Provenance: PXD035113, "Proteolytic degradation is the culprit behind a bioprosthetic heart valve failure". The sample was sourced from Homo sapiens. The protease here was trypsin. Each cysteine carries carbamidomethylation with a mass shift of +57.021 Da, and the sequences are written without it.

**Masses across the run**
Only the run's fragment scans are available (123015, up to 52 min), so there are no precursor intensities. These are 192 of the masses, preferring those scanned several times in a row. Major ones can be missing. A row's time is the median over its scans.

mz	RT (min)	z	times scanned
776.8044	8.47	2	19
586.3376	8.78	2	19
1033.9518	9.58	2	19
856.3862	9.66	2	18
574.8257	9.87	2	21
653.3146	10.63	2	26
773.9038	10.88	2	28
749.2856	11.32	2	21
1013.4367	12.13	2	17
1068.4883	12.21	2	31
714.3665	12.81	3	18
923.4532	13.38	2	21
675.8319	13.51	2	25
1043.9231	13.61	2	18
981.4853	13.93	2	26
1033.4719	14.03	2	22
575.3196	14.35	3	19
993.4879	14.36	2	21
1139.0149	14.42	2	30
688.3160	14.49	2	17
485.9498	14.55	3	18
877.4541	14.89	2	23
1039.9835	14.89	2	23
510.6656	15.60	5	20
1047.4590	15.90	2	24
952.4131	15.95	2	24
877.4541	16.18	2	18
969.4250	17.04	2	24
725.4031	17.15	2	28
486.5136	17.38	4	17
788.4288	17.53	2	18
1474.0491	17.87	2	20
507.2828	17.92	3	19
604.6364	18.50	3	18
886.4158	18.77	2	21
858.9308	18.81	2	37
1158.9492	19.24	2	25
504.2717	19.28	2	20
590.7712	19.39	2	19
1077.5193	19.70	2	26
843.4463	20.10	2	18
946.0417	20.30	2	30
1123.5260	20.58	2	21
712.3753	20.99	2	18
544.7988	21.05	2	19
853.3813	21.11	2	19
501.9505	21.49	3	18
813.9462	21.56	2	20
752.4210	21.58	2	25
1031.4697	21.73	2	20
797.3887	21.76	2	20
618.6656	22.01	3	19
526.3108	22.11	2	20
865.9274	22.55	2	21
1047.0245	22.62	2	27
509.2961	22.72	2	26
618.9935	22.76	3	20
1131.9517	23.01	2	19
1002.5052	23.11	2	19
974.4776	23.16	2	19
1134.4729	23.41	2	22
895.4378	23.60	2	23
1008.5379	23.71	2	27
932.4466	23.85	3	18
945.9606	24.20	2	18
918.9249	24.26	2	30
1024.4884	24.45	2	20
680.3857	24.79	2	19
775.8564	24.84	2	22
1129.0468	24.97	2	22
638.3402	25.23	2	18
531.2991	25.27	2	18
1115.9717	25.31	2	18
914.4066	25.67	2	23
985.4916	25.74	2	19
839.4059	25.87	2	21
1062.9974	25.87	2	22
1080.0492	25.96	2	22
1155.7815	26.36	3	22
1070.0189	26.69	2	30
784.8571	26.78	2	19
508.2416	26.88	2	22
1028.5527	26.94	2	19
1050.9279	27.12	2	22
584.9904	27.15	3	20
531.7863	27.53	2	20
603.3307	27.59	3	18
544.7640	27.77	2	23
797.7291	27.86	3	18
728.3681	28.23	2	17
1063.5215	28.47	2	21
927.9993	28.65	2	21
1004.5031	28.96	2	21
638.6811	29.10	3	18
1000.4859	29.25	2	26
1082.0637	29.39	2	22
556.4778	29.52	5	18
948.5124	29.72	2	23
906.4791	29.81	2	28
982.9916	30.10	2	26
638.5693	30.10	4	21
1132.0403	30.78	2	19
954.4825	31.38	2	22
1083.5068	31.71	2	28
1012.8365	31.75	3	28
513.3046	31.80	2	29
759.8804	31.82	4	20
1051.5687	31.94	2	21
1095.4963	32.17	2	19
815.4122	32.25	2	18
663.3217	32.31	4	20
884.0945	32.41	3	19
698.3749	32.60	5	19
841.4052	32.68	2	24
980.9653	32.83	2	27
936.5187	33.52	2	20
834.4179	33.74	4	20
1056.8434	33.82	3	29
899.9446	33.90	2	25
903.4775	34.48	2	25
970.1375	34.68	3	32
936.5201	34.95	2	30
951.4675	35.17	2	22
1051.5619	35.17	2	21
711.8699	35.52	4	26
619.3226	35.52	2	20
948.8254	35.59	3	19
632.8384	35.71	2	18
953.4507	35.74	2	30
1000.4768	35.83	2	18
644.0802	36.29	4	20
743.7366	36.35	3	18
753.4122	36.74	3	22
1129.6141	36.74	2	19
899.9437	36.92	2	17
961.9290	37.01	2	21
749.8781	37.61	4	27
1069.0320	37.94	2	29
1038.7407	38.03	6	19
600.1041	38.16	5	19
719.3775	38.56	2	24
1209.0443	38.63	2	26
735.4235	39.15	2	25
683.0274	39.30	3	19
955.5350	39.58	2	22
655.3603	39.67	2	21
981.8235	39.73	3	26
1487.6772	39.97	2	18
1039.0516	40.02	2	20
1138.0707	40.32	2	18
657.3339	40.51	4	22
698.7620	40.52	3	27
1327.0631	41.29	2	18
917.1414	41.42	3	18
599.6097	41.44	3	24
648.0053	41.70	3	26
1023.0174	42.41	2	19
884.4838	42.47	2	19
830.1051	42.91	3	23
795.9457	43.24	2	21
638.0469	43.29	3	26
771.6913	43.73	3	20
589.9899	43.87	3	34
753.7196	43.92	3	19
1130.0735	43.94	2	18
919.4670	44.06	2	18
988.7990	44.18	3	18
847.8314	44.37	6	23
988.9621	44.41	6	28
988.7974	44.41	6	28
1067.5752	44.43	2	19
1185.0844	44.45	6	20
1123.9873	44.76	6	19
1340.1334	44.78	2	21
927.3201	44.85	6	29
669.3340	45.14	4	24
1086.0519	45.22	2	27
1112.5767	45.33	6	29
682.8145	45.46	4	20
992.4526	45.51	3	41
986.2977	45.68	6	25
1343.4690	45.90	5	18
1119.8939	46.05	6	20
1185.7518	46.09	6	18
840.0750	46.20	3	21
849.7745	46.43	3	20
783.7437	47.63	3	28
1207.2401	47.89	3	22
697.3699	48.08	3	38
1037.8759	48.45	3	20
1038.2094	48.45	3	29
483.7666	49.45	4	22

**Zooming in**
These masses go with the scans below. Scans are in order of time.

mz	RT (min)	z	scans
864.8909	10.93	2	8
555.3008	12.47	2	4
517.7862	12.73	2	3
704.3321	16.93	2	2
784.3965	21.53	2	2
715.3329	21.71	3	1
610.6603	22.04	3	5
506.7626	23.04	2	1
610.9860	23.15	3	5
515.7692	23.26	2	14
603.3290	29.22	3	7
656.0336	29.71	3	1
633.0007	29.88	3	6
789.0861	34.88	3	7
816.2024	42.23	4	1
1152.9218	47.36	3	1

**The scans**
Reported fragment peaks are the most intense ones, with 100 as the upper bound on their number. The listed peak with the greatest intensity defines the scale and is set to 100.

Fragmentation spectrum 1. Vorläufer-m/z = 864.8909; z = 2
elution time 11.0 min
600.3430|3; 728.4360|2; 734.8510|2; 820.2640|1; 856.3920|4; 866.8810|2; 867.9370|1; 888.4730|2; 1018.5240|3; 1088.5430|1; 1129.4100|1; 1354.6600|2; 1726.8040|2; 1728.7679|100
Assigned peaks:
y5	600.3430
y6	728.4360
y7	888.4730
y9	1088.5430
b9	1129.4100
Assignment: CTDYTAECKPQVTR, probability 0.90

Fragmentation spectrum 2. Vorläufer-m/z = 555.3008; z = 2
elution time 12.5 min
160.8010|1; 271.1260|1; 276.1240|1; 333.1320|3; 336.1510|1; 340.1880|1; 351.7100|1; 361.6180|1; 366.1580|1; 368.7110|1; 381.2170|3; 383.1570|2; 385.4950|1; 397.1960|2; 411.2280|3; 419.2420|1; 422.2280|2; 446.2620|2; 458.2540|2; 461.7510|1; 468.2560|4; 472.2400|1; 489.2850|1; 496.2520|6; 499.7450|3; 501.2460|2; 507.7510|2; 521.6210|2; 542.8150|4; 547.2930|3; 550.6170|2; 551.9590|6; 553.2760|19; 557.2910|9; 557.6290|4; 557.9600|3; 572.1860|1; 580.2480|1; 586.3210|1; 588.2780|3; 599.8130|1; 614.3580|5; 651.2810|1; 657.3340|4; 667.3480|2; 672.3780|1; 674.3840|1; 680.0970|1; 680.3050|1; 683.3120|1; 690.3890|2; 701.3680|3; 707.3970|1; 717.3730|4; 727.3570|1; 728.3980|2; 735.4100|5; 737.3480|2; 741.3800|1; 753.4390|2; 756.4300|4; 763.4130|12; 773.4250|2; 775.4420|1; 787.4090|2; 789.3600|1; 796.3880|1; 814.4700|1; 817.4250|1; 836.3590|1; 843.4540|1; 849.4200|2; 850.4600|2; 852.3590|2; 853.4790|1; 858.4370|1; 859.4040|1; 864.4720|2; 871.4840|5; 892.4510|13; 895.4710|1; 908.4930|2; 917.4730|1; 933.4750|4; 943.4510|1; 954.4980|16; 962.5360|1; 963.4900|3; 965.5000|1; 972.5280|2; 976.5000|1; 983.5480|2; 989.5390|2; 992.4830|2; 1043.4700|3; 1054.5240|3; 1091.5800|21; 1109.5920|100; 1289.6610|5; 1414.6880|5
Assigned peaks: no ion series assigned
Assignment: unassigned

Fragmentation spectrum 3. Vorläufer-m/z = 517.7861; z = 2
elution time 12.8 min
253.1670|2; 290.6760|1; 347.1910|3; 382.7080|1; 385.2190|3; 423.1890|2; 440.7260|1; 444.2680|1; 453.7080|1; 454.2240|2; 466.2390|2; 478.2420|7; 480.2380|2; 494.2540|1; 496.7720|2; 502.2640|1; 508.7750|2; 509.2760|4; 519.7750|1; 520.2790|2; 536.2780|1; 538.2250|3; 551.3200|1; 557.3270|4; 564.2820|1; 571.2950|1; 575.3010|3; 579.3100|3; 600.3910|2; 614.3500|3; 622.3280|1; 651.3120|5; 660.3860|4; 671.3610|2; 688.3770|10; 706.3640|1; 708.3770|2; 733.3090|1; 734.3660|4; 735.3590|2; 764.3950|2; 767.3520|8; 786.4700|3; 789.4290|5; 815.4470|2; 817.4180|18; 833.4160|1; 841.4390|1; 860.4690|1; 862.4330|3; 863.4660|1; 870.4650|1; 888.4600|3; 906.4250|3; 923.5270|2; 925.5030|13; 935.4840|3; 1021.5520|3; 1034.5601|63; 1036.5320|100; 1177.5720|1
Assigned peaks:
y3	347.1910
b5	478.2420
prec-H2O++	508.7750
prec-NH3++	509.2760
y5	557.3270
b6	575.3010
y6	614.3500
a7	660.3860
b7	688.3770
a8	789.4290
b8	817.4180
b9	888.4600
prec	1034.5601
Assignment: HT[Dehydrated]SLGPLEAK, probability 0.50; else HTS[Dehydrated]LGPLEAK, probability 0.35

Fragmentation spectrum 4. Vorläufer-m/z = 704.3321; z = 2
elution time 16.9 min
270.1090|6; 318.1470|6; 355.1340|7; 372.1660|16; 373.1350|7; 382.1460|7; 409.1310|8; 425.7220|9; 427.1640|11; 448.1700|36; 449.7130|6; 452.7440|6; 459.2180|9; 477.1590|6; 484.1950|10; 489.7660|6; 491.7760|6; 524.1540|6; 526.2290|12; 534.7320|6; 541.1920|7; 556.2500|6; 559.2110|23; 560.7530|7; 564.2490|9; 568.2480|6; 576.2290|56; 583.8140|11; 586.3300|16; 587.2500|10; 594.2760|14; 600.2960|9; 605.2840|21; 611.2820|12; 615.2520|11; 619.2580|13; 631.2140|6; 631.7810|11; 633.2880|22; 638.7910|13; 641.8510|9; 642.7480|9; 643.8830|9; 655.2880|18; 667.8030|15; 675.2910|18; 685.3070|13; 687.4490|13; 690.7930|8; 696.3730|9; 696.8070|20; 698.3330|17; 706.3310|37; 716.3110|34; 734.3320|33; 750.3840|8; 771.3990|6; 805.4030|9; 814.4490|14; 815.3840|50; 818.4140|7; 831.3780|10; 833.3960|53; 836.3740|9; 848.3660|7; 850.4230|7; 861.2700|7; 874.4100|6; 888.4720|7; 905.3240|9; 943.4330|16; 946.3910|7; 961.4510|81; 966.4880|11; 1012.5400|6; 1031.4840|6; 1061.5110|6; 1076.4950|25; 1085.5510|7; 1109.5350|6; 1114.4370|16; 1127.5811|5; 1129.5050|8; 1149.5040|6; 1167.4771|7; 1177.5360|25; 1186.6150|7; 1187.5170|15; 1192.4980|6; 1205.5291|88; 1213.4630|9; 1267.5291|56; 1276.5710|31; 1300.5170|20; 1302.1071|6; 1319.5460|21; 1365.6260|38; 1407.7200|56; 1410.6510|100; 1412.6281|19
Assigned peaks: no ion series assigned
Assignment: no reliable match

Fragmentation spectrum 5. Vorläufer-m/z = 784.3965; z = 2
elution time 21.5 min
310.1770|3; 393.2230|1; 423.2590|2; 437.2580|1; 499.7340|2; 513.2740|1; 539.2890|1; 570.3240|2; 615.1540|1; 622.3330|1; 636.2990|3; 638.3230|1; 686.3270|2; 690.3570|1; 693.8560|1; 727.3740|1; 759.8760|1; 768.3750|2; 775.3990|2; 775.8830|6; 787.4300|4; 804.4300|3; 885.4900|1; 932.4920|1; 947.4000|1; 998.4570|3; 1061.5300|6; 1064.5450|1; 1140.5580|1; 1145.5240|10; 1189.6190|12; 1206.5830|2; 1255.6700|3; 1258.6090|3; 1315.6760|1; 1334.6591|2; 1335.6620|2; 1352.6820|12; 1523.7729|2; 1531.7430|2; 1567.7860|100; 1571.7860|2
Assigned peaks:
y2	310.1770
y3	423.2590
b8++	499.7340
y4	570.3240
b5	636.2990
y11++	727.3740
prec-H2O++	775.3990
prec-NH3++	775.8830
y6	804.4300
y7	932.4920
b8	998.4570
y8	1061.5300
b9	1145.5240
y9	1189.6190
b10	1258.6090
y10-H2O	1334.6591
y10-NH3	1335.6620
y10	1352.6820
prec	1567.7860
Assignment: NTYKEQYAFLYK, probability 0.99

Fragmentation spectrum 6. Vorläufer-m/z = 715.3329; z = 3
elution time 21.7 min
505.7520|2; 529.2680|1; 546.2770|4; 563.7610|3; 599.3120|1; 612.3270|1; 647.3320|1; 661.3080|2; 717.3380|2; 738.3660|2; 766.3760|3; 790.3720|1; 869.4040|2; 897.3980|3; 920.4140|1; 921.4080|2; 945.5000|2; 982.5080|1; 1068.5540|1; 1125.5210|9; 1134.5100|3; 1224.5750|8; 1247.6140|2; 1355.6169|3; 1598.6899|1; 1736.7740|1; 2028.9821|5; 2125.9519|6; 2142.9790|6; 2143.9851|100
Assigned peaks:
b8++	505.7520
y4	546.2770
y5	661.3080
a7	869.4040
b7	897.3980
y7	920.4140
b9	1125.5210
y9	1134.5100
b10	1224.5750
b11	1355.6169
b13	1598.6899
y16	2028.9821
prec	2143.9851
Assignment: DRQQTHMLDVMQDHFSR, probability 0.99

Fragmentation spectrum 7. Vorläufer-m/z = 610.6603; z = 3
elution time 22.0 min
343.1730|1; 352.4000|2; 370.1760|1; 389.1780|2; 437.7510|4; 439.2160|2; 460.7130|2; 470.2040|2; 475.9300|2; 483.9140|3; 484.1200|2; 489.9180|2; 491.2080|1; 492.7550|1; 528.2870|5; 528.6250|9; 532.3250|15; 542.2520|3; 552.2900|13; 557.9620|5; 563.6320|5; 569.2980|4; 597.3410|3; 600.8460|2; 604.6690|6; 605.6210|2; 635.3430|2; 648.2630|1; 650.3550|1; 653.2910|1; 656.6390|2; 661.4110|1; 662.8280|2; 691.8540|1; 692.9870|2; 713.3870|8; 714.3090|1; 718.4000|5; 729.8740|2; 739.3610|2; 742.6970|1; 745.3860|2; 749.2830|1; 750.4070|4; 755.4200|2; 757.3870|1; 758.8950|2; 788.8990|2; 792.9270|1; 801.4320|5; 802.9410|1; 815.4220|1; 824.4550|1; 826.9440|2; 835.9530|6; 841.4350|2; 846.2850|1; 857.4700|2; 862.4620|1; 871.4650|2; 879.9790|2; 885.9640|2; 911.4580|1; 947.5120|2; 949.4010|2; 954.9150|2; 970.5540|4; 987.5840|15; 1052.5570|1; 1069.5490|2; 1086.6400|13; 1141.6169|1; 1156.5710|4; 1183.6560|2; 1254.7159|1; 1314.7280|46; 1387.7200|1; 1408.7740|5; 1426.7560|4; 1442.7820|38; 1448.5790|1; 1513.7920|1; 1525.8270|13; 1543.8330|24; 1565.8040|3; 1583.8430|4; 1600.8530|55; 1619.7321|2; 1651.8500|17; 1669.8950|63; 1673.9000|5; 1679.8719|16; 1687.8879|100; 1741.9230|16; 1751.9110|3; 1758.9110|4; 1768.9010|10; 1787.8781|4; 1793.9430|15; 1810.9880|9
Assigned peaks:
internal-RGE	343.1730
b5-H2O	370.1760
y7++	437.7510
y4	532.3250
y10++	600.8460
y12-NH3++	713.3870
y7-NH3	857.4700
y8-NH3	970.5540
y8	987.5840
y9	1086.6400
y10-NH3	1183.6560
y11	1314.7280
y12	1442.7820
y13-H2O	1525.8270
y13	1543.8330
y14-NH3	1583.8430
y14	1600.8530
y15-H2O	1669.8950
y15	1687.8879
y16	1758.9110
Assignment: AASGTQNNVLRGEPFIR, probability 0.99

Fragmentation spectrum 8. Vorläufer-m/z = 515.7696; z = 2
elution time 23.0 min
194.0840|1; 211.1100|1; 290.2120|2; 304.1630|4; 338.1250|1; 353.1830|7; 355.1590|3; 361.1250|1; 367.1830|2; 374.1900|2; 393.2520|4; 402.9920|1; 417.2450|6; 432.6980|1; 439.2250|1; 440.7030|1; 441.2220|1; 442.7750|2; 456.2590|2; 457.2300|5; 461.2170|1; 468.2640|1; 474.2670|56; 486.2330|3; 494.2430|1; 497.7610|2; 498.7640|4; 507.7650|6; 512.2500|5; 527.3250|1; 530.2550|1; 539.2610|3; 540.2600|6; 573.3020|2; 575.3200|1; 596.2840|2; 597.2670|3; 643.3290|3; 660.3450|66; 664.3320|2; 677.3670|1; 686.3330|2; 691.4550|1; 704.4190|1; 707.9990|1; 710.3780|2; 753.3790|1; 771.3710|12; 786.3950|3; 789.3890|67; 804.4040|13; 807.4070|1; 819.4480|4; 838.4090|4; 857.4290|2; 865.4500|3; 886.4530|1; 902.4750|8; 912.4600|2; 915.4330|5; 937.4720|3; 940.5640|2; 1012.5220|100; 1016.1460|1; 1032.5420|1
Assigned peaks:
y2	304.1630
b3-H2O	353.1830
y3	417.2450
y4-H2O	456.2590
y4	474.2670
internal-LEWG	486.2330
b4-H2O	539.2610
b5-H2O	596.2840
b5-NH3	597.2670
y5	660.3450
y6-H2O	771.3710
y6	789.3890
b7-H2O	838.4090
y7	902.4750
Assignment: QLEWGLER, probability 0.99

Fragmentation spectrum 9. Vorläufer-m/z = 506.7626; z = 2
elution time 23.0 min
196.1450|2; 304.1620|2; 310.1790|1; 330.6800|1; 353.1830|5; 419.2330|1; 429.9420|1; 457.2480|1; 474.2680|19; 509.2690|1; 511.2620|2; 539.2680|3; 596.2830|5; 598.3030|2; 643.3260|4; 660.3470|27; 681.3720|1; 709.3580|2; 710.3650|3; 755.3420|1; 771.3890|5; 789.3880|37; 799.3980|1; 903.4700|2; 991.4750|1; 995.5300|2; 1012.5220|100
Assigned peaks: no ion series assigned
Assignment: no reliable match

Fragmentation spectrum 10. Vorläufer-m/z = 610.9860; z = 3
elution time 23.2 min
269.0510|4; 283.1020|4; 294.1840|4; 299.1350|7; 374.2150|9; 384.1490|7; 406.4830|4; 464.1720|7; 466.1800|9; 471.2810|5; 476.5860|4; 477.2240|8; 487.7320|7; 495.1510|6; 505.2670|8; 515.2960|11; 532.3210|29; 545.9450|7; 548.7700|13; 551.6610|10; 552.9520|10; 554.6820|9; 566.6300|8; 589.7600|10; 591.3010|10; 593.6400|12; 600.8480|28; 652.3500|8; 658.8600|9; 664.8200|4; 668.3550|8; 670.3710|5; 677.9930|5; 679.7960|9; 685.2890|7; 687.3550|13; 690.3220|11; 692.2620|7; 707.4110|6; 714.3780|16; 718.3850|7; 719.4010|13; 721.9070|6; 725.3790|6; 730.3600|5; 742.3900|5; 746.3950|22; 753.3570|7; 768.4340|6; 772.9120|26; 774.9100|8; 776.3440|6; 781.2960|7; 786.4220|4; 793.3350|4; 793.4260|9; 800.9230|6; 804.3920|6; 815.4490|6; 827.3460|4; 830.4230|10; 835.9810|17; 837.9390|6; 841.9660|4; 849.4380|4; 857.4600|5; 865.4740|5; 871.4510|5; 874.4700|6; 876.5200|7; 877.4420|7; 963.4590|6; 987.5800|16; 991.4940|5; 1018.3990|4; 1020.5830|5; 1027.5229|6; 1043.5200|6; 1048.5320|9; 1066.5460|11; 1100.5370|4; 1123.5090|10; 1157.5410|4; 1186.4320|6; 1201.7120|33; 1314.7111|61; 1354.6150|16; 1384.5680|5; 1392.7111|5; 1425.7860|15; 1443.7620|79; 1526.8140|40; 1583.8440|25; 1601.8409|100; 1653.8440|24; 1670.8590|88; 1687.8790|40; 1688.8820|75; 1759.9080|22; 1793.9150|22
Compared with scan 7, the neutral mass is about 0.98 Da heavier. The peaks in common include scan 7's y4, y8 and y10++. Shifted by that mass: scan 7's y12 to 1443.7620, y14 to 1601.8409, y15 to 1688.8820, y16 to 1759.9080.
Assigned peaks:
y4-NH3	515.2960
y4	532.3210
b11-NH3++	548.7700
y10++	600.8480
b14-NH3++	690.3220
y6	718.3850
y13++	772.9120
b9-NH3	827.3460
y7-NH3	857.4600
y16-H2O++	871.4510
y8	987.5800
y12-H2O	1425.7860
y12	1443.7620
y13-H2O	1526.8140
y14-H2O	1583.8440
y14	1601.8409
y15-H2O	1670.8590
y15	1688.8820
y16	1759.9080
Assignment: AASGTQN[Deamidated]NVLRGEPFIR, probability 0.60; else AASGTQ[Deamidated]NNVLRGEPFIR, probability 0.30

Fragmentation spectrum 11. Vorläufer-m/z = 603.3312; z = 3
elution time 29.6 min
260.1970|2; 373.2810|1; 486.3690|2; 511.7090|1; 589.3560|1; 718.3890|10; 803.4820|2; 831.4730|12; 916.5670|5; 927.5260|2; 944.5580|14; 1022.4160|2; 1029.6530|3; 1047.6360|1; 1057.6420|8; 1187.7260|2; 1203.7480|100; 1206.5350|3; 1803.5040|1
Assigned peaks:
y5	589.3560
y7	803.4820
y8	916.5670
y9	1029.6530
Assignment: SDVWSFGILLTELVTK, probability 0.90
Likely interfering peptide: RLGVYELLLK/2 at m/z 602.38, with y2 260.1970, y3 373.2810, b6 718.3890, b7 831.4730, b8 944.5580, b9 1057.6420

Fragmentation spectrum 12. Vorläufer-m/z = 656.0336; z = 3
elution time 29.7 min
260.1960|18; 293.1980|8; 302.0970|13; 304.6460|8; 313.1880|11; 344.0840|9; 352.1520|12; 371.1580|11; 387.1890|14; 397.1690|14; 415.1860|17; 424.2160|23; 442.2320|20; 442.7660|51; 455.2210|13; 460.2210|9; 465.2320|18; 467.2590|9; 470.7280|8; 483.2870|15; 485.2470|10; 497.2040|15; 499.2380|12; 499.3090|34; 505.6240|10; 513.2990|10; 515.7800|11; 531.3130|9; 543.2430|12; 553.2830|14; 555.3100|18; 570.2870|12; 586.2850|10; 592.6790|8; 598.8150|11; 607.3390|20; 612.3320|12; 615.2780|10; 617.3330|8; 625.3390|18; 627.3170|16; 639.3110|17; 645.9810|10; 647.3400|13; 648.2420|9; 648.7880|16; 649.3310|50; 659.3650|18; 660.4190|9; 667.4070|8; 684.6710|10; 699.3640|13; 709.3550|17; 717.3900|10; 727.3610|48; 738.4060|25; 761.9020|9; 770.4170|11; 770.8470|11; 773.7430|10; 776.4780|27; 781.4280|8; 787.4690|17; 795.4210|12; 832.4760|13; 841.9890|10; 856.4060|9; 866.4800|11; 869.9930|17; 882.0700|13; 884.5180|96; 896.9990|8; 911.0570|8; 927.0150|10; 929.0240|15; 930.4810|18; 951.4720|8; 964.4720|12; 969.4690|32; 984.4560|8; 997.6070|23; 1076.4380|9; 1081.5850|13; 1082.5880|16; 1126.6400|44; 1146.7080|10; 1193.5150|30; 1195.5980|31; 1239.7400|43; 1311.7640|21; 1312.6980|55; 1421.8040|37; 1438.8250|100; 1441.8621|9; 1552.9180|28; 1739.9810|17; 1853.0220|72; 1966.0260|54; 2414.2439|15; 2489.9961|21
Assigned peaks:
y2	260.1960
internal-N[Deamidated]GE	302.0970
internal-IQA	313.1880
a4	387.1890
b4-H2O	397.1690
b4	415.1860
internal-EIQA	442.2320
y8++	442.7660
y9++	499.3090
y5-H2O	513.2990
y5	531.3130
y10-NH3++	555.3100
b6-NH3	639.3110
b7-H2O	709.3550
b7	727.3610
y7	787.4690
y15-NH3++	832.4760
y8	884.5180
y17++	927.0150
b9-H2O	951.4720
y9	997.6070
b10	1082.5880
y10	1126.6400
y11	1239.7400
y13-NH3	1421.8040
y13	1438.8250
y17	1853.0220
Assignment: LN[Deamidated]GEIQALELPQKAEALK, probability 0.98

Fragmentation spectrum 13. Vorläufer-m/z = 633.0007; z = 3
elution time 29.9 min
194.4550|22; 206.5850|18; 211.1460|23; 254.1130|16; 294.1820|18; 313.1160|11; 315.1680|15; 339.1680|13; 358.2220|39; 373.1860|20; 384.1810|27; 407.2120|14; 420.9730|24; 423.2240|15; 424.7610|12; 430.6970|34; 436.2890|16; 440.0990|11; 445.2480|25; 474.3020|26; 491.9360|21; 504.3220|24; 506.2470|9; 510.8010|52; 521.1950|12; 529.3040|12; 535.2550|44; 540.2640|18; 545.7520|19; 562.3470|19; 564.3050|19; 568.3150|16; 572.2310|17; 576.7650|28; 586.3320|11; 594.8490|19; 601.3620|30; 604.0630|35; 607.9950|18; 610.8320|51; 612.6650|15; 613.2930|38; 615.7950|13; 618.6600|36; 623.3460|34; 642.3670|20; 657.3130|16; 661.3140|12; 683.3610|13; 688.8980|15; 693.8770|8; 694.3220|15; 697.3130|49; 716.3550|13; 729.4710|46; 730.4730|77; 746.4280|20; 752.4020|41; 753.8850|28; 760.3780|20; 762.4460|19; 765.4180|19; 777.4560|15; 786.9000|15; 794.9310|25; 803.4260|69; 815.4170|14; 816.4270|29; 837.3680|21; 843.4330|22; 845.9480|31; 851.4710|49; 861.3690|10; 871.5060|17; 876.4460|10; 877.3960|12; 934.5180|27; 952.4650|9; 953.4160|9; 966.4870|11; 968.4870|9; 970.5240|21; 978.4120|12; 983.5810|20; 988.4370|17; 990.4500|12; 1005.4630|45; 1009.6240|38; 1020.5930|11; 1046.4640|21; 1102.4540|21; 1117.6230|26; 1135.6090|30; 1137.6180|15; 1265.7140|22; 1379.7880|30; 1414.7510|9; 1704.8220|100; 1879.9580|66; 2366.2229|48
Assigned peaks:
y2	294.1820
internal-KDA	315.1680
b6-NH3++	373.1860
b7-NH3++	430.6970
y4	504.3220
y9++	510.8010
b4	521.1950
y10++	568.3150
y11-H2O++	623.3460
y12++	688.8980
y6	729.4710
y13++	746.4280
y14-NH3++	794.9310
y14++	803.4260
b7	877.3960
b9-NH3	988.4370
b9	1005.4630
y9	1020.5930
y10-H2O	1117.6230
y10	1135.6090
Assignment: [Carbamyl]-FTNDIKDAGYPKPIFK, probability 0.55

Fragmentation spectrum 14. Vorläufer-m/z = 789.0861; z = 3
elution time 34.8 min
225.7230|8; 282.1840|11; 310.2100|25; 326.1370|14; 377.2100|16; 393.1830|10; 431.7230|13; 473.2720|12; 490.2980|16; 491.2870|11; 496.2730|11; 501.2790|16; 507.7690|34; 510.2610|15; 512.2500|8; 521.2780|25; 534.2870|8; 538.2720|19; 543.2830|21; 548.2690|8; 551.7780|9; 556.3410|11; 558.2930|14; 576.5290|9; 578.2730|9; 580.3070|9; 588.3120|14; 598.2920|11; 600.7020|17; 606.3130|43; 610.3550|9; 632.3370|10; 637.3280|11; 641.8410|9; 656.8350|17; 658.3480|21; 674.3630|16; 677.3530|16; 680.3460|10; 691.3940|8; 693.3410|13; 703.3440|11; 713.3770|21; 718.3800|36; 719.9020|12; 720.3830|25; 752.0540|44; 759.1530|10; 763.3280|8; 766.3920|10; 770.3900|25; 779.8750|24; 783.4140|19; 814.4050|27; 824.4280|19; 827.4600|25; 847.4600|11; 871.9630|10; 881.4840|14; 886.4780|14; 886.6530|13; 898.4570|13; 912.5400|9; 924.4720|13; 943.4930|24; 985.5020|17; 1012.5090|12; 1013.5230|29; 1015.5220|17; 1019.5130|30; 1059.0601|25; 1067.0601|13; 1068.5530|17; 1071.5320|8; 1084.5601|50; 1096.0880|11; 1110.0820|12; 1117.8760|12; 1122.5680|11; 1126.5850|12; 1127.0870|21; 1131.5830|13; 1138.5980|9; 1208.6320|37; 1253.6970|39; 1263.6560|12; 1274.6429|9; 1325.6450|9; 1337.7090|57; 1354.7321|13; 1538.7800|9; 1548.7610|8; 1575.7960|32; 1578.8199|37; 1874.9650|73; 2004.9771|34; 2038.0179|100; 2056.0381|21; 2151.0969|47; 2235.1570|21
Assigned peaks:
b3-H2O	310.2100
b4-H2O	473.2720
b4	491.2870
b5	606.3130
b12-H2O++	632.3370
prec-NH3+++	783.4140
y7	827.4600
y17-NH3++	871.9630
y8-H2O	924.4720
y9	1013.5230
y19++	1019.5130
y20-H2O++	1067.0601
y10	1084.5601
b21++	1110.0820
y21++	1126.5850
y21++ 13C	1127.0870
b12-H2O	1263.6560
y13	1337.7090
b15	1538.7800
y15	1575.7960
y18	1874.9650
y19	2038.0179
y20	2151.0969
y21-NH3	2235.1570
Assignment: LTLYDIAHTPGVAADLSHIETK, probability 0.99

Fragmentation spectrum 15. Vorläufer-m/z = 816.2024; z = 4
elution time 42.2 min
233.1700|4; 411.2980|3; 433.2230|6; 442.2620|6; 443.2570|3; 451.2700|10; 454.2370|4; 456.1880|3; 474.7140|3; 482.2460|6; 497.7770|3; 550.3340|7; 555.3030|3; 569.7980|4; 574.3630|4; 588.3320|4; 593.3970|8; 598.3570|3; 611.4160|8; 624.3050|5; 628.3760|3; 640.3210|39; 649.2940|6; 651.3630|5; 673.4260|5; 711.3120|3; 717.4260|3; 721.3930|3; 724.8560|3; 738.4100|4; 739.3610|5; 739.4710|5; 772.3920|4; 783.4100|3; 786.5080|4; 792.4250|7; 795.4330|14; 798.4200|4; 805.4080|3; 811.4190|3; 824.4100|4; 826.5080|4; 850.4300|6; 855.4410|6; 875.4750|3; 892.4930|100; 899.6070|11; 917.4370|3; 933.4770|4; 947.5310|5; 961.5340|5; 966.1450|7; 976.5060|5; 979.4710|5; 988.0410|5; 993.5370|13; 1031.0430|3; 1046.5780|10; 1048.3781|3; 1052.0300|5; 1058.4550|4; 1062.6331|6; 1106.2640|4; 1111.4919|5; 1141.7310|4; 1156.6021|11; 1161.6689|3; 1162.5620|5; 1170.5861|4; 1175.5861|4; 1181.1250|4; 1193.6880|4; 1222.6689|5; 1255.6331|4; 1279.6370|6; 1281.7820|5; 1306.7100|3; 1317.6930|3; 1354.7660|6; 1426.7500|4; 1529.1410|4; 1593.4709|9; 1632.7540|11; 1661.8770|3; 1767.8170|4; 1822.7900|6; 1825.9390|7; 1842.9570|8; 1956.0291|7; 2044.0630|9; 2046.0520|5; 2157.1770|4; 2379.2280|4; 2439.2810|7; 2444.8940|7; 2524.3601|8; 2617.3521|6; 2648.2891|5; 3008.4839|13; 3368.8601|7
Assigned peaks:
b4	411.2980
y3	451.2700
y4	550.3340
y10-H2O++	569.7980
b6-H2O	593.3970
b6	611.4160
y6-NH3	721.3930
y6	738.4100
b7	739.4710
y7	795.4330
y14-H2O++	798.4200
b8	826.5080
y8-NH3	875.4750
y8	892.4930
y9-NH3	976.5060
b18-H2O++	988.0410
y9	993.5370
b10	1046.5780
y10	1156.6021
y20-H2O++	1181.1250
y23-NH3++	1317.6930
y16-NH3	1825.9390
y16	1842.9570
y17	1956.0291
y20	2379.2280
b23	2524.3601
Assignment: VVLVSLQSGYLFIQTDKTIYTPGSTVLYR, probability 0.99

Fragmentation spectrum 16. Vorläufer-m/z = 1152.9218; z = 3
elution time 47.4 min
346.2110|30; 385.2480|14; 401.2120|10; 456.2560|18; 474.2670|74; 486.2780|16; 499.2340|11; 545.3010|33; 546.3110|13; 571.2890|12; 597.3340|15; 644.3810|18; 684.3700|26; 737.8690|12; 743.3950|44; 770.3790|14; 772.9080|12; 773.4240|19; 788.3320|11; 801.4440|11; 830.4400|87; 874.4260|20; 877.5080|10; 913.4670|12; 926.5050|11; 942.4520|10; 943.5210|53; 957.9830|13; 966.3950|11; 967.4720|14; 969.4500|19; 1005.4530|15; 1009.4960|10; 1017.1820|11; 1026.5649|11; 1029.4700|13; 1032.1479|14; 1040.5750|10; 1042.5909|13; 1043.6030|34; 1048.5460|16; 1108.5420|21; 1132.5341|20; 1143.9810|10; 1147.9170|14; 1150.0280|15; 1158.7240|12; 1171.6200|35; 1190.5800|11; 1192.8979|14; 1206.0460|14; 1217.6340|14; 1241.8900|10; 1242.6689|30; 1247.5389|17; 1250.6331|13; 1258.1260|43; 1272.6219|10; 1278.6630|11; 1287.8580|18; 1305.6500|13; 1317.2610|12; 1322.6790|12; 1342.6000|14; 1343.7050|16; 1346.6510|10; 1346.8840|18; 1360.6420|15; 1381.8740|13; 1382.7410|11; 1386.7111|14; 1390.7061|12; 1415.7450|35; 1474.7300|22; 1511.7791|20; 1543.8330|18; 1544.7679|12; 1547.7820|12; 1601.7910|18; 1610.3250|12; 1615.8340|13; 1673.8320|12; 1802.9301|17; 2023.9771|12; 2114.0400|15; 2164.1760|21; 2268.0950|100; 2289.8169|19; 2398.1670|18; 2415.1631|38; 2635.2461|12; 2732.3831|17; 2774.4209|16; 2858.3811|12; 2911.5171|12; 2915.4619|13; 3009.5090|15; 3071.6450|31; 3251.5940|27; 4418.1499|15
Assigned peaks:
y3	346.2110
b4	385.2480
y4-H2O	456.2560
y4	474.2670
y5	545.3010
b6-H2O	597.3340
y6	644.3810
b7	743.3950
y7	773.4240
y8	830.4400
b8	874.4260
y9-NH3	926.5050
y9	943.5210
y10	1042.5909
b10	1132.5341
y11	1171.6200
y12	1242.6689
b11	1247.5389
b12-H2O	1342.6000
y13	1343.7050
b12	1360.6420
b14	1601.7910
b19	2114.0400
b21-H2O	2268.0950
b22-NH3	2398.1670
b22	2415.1631
Assignment: ASLLETQMEEDILQLQAEATAEVLGEVAQAQK, probability 0.99

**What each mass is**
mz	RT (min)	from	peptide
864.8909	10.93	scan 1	CTDYTAECKPQVTR
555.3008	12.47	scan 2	no label
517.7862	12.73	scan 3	HT[Dehydrated]SLGPLEAK (site uncertain)
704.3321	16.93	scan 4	no label
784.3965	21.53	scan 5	NTYKEQYAFLYK
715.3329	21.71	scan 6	DRQQTHMLDVMQDHFSR
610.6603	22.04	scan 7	AASGTQNNVLRGEPFIR
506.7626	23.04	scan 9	no label
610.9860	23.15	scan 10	AASGTQN[Deamidated]NVLRGEPFIR (site uncertain)
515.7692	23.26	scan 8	QLEWGLER
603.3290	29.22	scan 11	SDVWSFGILLTELVTK
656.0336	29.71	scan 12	LN[Deamidated]GEIQALELPQKAEALK
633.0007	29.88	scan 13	[Carbamyl]-FTNDIKDAGYPKPIFK (uncertain)
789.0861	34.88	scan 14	LTLYDIAHTPGVAADLSHIETK
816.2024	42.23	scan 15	VVLVSLQSGYLFIQTDKTIYTPGSTVLYR
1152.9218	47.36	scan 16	ASLLETQMEEDILQLQAEATAEVLGEVAQAQK